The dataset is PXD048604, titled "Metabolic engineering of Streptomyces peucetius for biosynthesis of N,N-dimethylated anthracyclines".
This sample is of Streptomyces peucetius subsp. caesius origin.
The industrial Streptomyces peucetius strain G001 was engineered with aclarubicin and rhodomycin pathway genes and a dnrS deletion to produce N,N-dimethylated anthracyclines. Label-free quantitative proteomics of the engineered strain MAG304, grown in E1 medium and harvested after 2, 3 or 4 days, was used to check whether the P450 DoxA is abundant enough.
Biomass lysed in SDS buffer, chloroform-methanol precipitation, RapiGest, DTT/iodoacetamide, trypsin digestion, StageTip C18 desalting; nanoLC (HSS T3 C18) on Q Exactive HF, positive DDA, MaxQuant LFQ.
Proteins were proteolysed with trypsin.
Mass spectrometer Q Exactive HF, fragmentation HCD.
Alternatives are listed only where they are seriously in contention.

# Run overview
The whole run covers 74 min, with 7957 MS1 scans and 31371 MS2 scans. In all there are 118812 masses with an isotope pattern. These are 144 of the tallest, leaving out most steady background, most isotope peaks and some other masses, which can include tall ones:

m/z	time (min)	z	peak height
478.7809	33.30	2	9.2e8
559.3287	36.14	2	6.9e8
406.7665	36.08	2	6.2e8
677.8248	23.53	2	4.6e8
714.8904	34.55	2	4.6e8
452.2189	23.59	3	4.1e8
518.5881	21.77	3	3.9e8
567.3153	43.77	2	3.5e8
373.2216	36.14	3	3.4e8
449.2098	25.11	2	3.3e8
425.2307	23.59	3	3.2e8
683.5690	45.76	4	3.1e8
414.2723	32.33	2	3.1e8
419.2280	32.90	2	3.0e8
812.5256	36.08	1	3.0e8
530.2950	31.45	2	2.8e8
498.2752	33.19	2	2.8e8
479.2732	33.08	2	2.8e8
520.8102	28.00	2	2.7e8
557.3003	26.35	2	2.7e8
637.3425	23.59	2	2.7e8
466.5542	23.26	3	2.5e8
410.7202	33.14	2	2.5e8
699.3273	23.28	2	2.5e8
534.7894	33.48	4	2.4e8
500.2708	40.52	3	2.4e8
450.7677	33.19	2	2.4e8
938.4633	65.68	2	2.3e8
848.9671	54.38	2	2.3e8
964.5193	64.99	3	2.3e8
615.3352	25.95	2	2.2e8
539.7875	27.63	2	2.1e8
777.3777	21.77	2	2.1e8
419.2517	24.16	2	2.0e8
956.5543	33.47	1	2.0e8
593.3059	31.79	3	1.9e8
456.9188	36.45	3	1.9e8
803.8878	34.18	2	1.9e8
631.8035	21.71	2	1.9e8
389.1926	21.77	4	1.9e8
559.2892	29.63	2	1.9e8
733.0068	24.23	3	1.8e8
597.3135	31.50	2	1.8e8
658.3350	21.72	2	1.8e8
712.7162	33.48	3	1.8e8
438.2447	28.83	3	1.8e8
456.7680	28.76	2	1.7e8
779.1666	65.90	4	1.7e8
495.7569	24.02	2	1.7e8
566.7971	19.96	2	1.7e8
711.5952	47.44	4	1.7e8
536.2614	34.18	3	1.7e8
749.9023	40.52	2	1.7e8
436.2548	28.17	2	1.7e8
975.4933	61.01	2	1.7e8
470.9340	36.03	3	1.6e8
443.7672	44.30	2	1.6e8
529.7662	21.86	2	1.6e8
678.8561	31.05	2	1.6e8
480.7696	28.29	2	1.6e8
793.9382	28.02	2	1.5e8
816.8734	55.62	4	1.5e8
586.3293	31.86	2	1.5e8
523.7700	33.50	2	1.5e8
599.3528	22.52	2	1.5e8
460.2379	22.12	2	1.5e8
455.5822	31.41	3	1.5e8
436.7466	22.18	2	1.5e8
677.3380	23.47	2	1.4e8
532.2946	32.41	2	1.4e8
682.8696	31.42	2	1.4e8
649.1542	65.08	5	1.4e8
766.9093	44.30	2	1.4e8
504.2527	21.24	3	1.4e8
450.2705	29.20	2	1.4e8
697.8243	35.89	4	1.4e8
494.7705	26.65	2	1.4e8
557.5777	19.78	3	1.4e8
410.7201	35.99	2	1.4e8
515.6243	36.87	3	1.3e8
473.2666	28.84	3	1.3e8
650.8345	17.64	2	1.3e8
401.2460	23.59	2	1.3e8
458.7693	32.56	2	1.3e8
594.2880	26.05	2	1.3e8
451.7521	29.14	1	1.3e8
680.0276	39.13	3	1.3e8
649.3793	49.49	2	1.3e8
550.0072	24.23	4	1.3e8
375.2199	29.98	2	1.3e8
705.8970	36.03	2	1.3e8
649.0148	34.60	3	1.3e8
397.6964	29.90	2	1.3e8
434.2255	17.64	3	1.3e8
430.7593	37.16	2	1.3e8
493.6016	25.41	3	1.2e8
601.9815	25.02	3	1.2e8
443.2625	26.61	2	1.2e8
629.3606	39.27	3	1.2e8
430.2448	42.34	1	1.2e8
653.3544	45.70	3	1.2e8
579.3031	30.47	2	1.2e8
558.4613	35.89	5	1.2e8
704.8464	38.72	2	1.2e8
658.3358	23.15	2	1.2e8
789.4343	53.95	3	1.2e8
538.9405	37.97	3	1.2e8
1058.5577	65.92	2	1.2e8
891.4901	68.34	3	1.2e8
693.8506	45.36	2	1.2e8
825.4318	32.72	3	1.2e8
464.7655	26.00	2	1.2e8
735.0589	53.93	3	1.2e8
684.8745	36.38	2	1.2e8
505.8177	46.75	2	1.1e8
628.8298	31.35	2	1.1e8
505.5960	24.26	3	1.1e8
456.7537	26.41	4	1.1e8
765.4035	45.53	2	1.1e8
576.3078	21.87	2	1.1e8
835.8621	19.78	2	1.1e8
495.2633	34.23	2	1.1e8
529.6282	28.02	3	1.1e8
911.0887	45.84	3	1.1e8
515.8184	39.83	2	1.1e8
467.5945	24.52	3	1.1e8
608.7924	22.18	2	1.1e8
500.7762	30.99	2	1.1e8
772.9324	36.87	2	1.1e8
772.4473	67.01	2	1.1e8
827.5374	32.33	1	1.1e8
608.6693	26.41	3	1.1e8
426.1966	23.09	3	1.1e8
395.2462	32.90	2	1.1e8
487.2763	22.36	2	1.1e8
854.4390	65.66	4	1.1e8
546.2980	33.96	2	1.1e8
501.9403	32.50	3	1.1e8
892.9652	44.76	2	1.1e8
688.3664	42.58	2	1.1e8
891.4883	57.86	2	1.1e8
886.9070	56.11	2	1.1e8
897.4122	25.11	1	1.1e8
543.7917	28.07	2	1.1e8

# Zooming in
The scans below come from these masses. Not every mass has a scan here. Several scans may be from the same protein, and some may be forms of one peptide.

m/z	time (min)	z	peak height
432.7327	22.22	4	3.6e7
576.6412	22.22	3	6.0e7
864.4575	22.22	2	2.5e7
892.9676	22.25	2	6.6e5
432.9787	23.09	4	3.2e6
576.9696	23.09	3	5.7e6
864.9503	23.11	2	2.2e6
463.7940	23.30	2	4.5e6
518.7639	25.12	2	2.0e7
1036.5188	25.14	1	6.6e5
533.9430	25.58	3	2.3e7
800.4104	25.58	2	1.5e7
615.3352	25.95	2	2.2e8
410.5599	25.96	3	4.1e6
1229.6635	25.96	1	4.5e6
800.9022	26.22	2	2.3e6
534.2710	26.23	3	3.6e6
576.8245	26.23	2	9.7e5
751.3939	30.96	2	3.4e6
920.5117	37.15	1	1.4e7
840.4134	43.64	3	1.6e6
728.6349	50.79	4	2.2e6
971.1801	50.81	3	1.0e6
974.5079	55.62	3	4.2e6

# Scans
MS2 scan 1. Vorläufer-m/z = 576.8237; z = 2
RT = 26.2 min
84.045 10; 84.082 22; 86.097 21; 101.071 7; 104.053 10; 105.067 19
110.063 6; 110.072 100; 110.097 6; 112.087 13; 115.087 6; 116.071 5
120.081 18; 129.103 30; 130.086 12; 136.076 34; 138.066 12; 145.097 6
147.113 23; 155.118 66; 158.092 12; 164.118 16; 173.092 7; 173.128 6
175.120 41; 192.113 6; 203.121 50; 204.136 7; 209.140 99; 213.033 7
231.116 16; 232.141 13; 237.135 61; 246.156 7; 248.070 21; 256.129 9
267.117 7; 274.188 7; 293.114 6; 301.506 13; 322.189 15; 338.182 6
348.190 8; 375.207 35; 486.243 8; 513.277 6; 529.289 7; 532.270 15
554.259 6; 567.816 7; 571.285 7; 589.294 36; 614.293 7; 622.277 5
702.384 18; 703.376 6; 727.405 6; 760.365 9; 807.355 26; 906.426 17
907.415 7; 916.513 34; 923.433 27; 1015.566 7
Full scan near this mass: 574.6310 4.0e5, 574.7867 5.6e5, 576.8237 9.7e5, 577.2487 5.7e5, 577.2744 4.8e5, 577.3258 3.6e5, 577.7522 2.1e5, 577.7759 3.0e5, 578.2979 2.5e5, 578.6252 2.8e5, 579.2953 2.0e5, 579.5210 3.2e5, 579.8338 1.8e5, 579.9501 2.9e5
ID: HVTLIGPSGSGK - secure
Fragment assignments:
84.082 imm K-NH3
86.097 imm L/I
110.072 imm H
129.103 y1-H2O
130.086 y1-NH3
147.113 y1
204.136 y2
209.140 a2
237.135 b2
338.182 b3
348.190 y4
532.270 y6
567.816 precursor-H2O^2+
571.285 y7-H2O
589.294 y7
702.384 y8
916.513 y10
1015.566 y11

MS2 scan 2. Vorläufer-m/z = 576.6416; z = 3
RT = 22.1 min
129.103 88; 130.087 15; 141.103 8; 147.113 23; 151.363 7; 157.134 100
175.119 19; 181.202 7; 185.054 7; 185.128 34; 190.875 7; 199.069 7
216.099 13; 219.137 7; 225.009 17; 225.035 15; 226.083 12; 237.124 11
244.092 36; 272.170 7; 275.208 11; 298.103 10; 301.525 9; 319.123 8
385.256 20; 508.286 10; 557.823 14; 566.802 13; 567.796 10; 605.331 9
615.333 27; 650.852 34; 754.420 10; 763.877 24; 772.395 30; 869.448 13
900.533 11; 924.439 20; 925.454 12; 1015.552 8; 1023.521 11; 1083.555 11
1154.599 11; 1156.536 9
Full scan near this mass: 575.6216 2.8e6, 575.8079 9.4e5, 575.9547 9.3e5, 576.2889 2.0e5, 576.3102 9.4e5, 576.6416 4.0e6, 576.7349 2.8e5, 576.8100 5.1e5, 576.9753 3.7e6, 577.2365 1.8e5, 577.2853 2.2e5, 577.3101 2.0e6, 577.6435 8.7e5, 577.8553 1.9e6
ID: ALNEADVDNNRGALKK - secure
Fragment assignments:
129.103 y1-H2O
130.087 y1-NH3
147.113 y1
157.134 a2
185.128 b2
216.099 int(NE-CO)
226.083 int(NE-H2O)
244.092 int(NE)
275.208 y2
508.286 y9^2+
557.823 y10^2+
615.333 y11^2+
650.852 y12^2+
763.877 y14-NH3^2+
772.395 y14^2+
900.533 y8

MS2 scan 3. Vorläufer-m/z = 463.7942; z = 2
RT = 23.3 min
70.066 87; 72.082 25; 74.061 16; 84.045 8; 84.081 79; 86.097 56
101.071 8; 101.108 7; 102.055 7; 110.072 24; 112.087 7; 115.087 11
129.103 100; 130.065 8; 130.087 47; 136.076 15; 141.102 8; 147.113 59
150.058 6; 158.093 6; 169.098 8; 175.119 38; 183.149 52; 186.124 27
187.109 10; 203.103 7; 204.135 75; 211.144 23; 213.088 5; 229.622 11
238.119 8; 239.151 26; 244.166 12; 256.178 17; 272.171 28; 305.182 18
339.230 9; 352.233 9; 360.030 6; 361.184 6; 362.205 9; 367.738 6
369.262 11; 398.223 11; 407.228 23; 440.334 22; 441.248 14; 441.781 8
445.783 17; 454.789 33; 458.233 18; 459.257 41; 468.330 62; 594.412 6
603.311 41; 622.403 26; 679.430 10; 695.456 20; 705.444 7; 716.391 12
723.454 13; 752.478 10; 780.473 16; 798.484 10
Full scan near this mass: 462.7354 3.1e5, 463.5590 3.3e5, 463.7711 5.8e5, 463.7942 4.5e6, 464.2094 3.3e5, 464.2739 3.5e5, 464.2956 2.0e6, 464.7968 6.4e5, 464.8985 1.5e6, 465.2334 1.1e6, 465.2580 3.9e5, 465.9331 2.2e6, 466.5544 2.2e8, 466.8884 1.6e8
ID: VRIVPGTGK - secure
Fragment assignments:
70.066 imm P
72.082 imm V
74.061 imm T
84.081 imm K-NH3
86.097 imm L/I
101.108 imm K
112.087 imm R-NH3
129.103 y1-H2O
130.087 y1-NH3
147.113 y1
186.124 y2-H2O
187.109 y2-NH3
204.135 y2
239.151 b2-NH3
256.178 b2
305.182 y3
352.233 b3-NH3
362.205 y4
369.262 b3
440.334 a4
441.248 y5-H2O
454.789 precursor-H2O^2+
459.257 y5
468.330 b4
594.412 a6
622.403 b6
695.456 a7
705.444 b7-H2O
723.454 b7
752.478 a8
780.473 b8

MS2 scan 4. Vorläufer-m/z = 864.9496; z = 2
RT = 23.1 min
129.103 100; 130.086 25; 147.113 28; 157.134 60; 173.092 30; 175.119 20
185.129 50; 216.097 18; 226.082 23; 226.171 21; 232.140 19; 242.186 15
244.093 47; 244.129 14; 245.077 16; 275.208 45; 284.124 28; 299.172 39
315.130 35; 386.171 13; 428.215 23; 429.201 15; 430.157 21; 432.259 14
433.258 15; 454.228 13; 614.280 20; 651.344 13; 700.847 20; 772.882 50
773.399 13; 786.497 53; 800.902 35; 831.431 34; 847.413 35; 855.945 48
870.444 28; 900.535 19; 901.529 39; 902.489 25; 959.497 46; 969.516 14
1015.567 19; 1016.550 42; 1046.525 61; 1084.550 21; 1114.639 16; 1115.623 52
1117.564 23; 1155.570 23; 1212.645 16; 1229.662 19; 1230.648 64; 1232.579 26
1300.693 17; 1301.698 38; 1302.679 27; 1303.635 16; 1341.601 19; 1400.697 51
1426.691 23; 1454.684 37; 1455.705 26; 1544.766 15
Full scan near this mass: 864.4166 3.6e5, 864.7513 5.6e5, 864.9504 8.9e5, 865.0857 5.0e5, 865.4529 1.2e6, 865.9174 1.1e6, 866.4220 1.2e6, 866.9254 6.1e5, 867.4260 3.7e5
Against scan 2, the neutral mass is about 0.98 Da heavier. Shared peaks include scan 2's b2, y1 and y2. Moved by the same mass, divided by the ion's charge: that scan's y8 to 901.529, y12^2+ to 651.344, y14^2+ to 772.882.
ID: ALNEADVDN[Deamidated]NRGALKK - secure
Fragment assignments:
129.103 y1-H2O
130.086 y1-NH3
147.113 y1
157.134 a2
185.129 b2
216.097 int(NE-CO)
226.082 int(NE-H2O)
242.186 int(LK)
244.093 int(NE)
275.208 y2
299.172 b3
315.130 int(NEA)
428.215 b4
430.157 int(NEAD)
614.280 b6
651.344 y12^2+
772.882 y14^2+
786.497 y7
855.945 precursor-H2O^2+
901.529 y8
1016.550 y9
1115.623 y10
1212.645 y11-H2O
1230.648 y11
1301.698 y12
1341.601 b13
1426.691 a14
1454.684 b14
1544.766 y14

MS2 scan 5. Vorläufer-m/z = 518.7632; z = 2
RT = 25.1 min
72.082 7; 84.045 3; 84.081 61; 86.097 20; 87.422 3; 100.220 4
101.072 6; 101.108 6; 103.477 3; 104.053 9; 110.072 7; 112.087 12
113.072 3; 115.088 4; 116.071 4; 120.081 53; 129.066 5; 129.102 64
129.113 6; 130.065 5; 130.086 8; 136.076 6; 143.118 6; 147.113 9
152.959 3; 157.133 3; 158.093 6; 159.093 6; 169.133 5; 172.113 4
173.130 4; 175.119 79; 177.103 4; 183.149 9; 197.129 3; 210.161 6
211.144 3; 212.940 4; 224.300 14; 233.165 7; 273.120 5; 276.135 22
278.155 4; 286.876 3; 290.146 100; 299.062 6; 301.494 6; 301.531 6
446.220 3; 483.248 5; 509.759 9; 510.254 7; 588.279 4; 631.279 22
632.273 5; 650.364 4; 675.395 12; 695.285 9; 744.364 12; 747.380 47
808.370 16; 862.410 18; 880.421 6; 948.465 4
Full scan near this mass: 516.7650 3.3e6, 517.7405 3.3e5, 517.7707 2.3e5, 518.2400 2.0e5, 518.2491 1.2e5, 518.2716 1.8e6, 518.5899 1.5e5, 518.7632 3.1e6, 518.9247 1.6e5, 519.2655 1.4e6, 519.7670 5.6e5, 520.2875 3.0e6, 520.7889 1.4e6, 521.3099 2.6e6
ID: AGFLSRDDR - probable
Fragment assignments:
86.097 imm L/I
101.072 a2
112.087 imm R-NH3
120.081 imm F
129.066 b2
129.113 imm R
158.093 y1-NH3
175.119 y1
273.120 y2-NH3
276.135 b3
290.146 y2
446.220 y7-NH3^2+
483.248 y8^2+
509.759 precursor-H2O^2+
510.254 precursor-NH3^2+
631.279 y5-NH3
744.364 y6-NH3
747.380 b7
862.410 b8

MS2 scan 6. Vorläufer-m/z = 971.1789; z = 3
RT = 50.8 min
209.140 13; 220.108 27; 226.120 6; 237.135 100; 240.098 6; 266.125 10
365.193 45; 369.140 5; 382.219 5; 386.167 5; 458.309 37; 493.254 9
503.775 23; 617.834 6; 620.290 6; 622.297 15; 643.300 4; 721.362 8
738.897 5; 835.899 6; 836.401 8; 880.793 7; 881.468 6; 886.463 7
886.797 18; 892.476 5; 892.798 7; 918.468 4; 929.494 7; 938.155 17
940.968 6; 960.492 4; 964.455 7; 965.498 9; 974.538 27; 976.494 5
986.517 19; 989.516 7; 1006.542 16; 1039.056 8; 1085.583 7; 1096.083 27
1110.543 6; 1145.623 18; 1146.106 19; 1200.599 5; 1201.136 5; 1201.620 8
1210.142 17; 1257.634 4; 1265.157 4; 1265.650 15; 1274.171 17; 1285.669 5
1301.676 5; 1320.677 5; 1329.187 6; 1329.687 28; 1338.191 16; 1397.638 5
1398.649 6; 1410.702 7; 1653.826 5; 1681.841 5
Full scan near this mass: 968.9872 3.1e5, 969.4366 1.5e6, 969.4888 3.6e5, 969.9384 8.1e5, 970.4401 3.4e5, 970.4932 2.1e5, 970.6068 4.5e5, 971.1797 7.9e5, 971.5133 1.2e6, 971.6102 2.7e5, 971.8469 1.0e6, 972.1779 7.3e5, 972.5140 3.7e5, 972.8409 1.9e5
ID: VHQQEVNEPFKVLELDNRYDVIAR - probable
Fragment assignments:
209.140 a2
237.135 b2
266.125 int(HQ)
365.193 b3
386.167 int(QQE)
458.309 y4
493.254 b4
503.775 y8^2+
617.834 y10^2+
622.297 b5
721.362 b6
738.897 y12^2+
938.155 y23^3+
964.455 b8
965.498 precursor-NH3^3+
974.538 y16^2+
989.516 y8-NH3
1006.542 y8
1039.056 y17^2+
1096.083 y18^2+
1145.623 y19^2+
1201.136 y20-H2O^2+
1201.620 y20-NH3^2+
1210.142 y20^2+
1265.157 y21-H2O^2+
1265.650 y21-NH3^2+
1274.171 y21^2+
1329.187 y22-H2O^2+
1329.687 y22-NH3^2+
1338.191 y22^2+

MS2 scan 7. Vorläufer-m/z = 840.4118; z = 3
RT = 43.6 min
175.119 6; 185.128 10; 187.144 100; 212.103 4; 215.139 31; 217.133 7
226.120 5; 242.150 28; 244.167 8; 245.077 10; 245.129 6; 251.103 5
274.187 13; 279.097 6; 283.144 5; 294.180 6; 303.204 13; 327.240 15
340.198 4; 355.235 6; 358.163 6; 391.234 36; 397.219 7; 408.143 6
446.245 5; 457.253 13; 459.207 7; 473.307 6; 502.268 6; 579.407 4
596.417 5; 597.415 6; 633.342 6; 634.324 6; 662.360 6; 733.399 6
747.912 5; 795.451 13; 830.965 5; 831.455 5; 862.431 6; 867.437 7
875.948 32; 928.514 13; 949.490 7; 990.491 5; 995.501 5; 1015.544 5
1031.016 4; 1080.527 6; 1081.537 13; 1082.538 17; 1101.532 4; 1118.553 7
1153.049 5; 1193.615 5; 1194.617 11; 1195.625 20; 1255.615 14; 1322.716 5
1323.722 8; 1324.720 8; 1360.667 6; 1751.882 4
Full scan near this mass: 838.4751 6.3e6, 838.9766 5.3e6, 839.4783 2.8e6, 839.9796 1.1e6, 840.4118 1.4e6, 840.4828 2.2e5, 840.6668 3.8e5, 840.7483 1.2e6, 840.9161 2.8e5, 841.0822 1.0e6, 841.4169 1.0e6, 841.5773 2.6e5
ID: TLEDYFPNK[Carbamidomethyl]VHQQEVNEPFK - favoured
Fragment assignments:
187.144 a2
212.103 int(PN)
215.139 b2
217.133 int(FP-CO)
245.077 int(ED)
245.129 int(FP)
251.103 int(DY-CO)
279.097 int(DY)
294.180 y2
358.163 int(LED)
391.234 y3
397.219 int(PNK[Carbamidomethyl])
408.143 int(EDY)
459.207 b4
502.268 y4-H2O
634.324 y5
733.399 y6
862.431 y7
867.437 y14-NH3^2+
875.948 y14^2+
949.490 y15^2+
990.491 y8
1031.016 y16^2+
1101.532 y9-NH3
1118.553 y9
1153.049 y18^2+
1255.615 y10

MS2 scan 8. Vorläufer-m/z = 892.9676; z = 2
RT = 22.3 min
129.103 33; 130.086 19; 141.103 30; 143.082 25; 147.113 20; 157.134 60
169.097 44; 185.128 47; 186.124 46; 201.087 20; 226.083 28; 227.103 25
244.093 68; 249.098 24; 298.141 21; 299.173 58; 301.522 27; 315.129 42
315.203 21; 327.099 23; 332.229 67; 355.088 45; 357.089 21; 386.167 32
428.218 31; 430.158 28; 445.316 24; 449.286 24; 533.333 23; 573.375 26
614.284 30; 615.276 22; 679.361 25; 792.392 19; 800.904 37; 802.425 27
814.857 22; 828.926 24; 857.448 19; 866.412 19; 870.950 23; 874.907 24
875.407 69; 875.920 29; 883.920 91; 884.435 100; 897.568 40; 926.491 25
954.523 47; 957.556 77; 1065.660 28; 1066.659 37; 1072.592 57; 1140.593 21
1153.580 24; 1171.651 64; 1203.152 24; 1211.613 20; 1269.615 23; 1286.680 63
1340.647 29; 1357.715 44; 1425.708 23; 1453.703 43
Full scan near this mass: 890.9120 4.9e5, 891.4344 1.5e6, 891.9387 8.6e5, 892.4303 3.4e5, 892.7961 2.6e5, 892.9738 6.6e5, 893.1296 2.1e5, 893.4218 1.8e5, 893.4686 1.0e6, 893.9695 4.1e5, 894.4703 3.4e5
Compared with scan 2, the neutral mass is about 57.02 Da heavier. Recurring here: that scan's b2 and y1. Moved by the same mass, divided by the ion's charge: scan 2's y2 to 332.229, y8 to 957.556, y12^2+ to 679.361, y14^2+ to 800.904.
ID: ALNEADVDNNRGALK[Carbamidomethyl]K - probable
Fragment assignments:
129.103 y1-H2O
130.086 y1-NH3
147.113 y1
157.134 a2
185.128 b2
299.173 b3
315.129 int(NEA)
315.203 y2-NH3
332.229 y2
428.218 b4
430.158 int(NEAD)
445.316 y3
573.375 y5
614.284 b6
679.361 y12^2+
792.392 y14-NH3^2+
800.904 y14^2+
857.448 y15^2+
957.556 y8
1072.592 y9
1171.651 y10
1286.680 y11
1357.715 y12
1425.708 a14
1453.703 b14

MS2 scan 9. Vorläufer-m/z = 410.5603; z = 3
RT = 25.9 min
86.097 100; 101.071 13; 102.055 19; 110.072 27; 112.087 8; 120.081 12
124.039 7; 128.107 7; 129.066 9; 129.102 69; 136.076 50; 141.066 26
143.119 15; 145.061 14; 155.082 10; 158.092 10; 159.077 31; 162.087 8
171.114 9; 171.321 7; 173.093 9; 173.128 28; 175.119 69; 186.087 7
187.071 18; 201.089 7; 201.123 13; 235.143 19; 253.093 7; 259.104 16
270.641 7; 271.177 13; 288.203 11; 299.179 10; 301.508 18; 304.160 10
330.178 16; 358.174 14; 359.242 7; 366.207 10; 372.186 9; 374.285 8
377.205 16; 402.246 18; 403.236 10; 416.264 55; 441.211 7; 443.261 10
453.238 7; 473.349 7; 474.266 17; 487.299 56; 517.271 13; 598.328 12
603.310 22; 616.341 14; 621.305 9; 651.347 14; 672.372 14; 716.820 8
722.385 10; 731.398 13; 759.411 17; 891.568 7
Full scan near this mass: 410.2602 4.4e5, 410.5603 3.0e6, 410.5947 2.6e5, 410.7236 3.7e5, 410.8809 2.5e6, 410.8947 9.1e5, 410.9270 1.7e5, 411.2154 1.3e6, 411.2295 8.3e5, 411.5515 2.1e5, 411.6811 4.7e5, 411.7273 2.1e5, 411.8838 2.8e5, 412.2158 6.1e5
ID: ISGGGVSGQAGALR - secure
Fragment assignments:
86.097 imm L/I
101.071 imm Q
112.087 imm R-NH3
158.092 y1-NH3
173.128 a2
175.119 y1
201.123 b2
259.104 int(SGGG)
271.177 y2-NH3
288.203 y2
359.242 y3
372.186 b5
416.264 y4
487.299 y5
598.328 y6-NH3
672.372 y7
759.411 y8

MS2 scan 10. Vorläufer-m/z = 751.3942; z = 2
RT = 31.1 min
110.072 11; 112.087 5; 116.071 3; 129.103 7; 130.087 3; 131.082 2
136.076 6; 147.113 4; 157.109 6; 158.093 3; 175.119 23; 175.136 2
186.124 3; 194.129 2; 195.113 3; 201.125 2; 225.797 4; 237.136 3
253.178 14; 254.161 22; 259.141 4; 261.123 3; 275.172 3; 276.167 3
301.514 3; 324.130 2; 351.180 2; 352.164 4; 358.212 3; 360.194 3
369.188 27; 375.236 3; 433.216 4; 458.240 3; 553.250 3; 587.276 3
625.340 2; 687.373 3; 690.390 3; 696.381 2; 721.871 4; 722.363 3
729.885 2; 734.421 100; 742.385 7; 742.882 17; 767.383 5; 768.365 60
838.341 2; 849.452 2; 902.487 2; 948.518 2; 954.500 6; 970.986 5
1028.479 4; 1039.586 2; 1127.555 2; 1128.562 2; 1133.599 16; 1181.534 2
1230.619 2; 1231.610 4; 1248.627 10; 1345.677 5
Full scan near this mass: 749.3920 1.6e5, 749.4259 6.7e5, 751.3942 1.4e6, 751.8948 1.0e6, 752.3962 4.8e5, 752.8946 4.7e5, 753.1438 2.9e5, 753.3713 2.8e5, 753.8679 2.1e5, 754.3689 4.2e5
ID: unassigned

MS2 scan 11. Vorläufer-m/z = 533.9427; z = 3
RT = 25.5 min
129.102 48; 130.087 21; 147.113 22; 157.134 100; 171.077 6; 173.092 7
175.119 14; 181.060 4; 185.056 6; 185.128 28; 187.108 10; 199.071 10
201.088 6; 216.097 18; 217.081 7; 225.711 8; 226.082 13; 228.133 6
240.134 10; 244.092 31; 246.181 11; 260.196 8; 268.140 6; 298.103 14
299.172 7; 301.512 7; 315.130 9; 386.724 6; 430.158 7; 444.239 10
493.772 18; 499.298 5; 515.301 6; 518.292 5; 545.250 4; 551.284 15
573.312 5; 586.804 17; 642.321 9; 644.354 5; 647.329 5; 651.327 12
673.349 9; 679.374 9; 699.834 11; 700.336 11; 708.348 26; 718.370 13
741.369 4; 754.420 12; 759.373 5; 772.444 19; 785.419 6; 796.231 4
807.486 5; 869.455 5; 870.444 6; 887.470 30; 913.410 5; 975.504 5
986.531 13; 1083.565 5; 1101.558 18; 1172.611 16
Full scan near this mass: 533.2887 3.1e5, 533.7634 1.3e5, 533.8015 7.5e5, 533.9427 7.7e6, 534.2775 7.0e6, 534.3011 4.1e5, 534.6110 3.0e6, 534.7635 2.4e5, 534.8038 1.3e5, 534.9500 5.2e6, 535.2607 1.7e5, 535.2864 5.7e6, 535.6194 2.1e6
Against scan 2, the neutral mass is about 128.10 Da lighter. The peaks in common include scan 2's b2 and y1. Shifted by that mass, divided by the ion's charge: scan 2's y8 to 772.444 (y7 here), y9^2+ to 444.239 (y8^2+ here), y10^2+ to 493.772 (y9^2+ here), y11^2+ to 551.284 (y10^2+ here), y12^2+ to 586.804 (y11^2+ here).
ID: ALNEADVDNNRGALK - secure
Fragment assignments:
129.102 y1-H2O
130.087 y1-NH3
147.113 y1
157.134 a2
173.092 int(EA-CO)
185.128 b2
201.088 int(EA)
216.097 int(NE-CO)
226.082 int(NE-H2O)
228.133 int(LN)
244.092 int(NE)
260.196 y2
299.172 b3
315.130 int(NEA)
386.724 y7^2+
430.158 int(NEAD)
444.239 y8^2+
493.772 y9^2+
551.284 y10^2+
586.804 y11^2+
642.321 y12-H2O^2+
651.327 y12^2+
699.834 y13-NH3^2+
700.336 y13-NH3^2+ iso1
708.348 y13^2+
772.444 y7
869.455 y8-H2O
870.444 y8-NH3
887.470 y8
986.531 y9
1083.565 y10-H2O
1101.558 y10
1172.611 y11

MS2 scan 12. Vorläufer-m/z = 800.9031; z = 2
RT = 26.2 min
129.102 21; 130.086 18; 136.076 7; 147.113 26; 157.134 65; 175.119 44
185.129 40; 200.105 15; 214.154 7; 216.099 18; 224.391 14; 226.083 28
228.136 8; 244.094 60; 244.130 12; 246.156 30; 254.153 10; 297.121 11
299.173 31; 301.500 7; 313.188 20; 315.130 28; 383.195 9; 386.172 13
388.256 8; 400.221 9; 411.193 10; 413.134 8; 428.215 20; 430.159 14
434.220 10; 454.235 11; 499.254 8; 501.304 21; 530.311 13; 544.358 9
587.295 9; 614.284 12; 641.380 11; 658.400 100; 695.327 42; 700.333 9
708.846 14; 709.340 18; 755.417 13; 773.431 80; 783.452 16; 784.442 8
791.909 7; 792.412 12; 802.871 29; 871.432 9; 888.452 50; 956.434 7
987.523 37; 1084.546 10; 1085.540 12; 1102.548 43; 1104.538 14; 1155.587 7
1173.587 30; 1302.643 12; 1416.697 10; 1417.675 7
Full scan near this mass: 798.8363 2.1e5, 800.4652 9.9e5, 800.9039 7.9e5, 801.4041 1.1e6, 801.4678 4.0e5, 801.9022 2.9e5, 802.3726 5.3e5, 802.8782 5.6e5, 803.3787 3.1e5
Compared with scan 11, this peptide measures about 0.99 Da heavier. Shared peaks include scan 11's b2, b3 and y1. Shifted by that mass: that scan's y7 to 773.431, y8 to 888.452, y9 to 987.523, y10 to 1102.548, y11 to 1173.587.
ID: ALNEADVDN[Deamidated]NRGALK - secure
Fragment assignments:
129.102 y1-H2O
130.086 y1-NH3
147.113 y1
157.134 a2
185.129 b2
216.099 int(NE-CO)
226.083 int(NE-H2O)
228.136 int(LN)
244.094 int(NE)
297.121 int(NEA-H2O)
299.173 b3
315.130 int(NEA)
388.256 y4
400.221 a4
411.193 b4-NH3
428.215 b4
430.159 int(NEAD)
499.254 b5
544.358 y5
587.295 y11^2+
614.284 b6
641.380 y6-NH3
658.400 y6
695.327 b7-H2O
700.333 y13-NH3^2+
708.846 y13^2+
773.431 y7
791.909 precursor-H2O^2+
792.412 precursor-H2O^2+ iso1
871.432 y8-NH3
888.452 y8
987.523 y9
1084.546 y10-H2O
1085.540 y10-NH3
1102.548 y10
1155.587 y11-H2O
1173.587 y11
1302.643 y12

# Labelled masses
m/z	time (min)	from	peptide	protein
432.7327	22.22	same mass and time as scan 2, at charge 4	ALNEADVDNNRGALKK	rpsI
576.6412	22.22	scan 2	ALNEADVDNNRGALKK	rpsI
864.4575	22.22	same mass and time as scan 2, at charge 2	ALNEADVDNNRGALKK	rpsI
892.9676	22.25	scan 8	ALNEADVDNNRGALK[Carbamidomethyl]K	rpsI
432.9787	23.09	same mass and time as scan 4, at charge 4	ALNEADVDN[Deamidated]NRGALKK	rpsI
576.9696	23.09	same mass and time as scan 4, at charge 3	ALNEADVDN[Deamidated]NRGALKK	rpsI
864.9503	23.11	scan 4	ALNEADVDN[Deamidated]NRGALKK	rpsI
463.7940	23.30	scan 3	VRIVPGTGK	rpsI
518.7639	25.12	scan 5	AGFLSRDDR	rpsI
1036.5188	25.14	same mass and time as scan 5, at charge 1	AGFLSRDDR	rpsI
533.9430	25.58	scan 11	ALNEADVDNNRGALK	rpsI
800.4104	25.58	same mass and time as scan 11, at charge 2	ALNEADVDNNRGALK	rpsI
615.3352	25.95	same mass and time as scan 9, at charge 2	ISGGGVSGQAGALR	rpsI
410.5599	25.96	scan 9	ISGGGVSGQAGALR	rpsI
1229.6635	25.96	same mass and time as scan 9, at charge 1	ISGGGVSGQAGALR	rpsI
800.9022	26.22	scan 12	ALNEADVDN[Deamidated]NRGALK	rpsI
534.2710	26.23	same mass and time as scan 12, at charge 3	ALNEADVDN[Deamidated]NRGALK	rpsI
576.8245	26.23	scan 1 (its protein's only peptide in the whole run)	HVTLIGPSGSGK	ehuA (rests on one peptide)
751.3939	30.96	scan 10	unassigned	-
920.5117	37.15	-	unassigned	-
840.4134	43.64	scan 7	TLEDYFPNK[Carbamidomethyl]VHQQEVNEPFK (uncertain)	rpsI, if the peptide is right
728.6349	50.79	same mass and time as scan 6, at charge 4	VHQQEVNEPFKVLELDNRYDVIAR	rpsI
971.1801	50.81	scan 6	VHQQEVNEPFKVLELDNRYDVIAR	rpsI
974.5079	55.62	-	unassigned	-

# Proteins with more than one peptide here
- Scans 2, 3, 4, 5, 6, 8, 9, 11 and 12: 6 peptides of Small ribosomal subunit protein uS9 (rpsI, A0ABY6IA84). These scans cover residues 58-66, 82-119 and 125-149 of its 170 residues. Scan 7 may belong here too.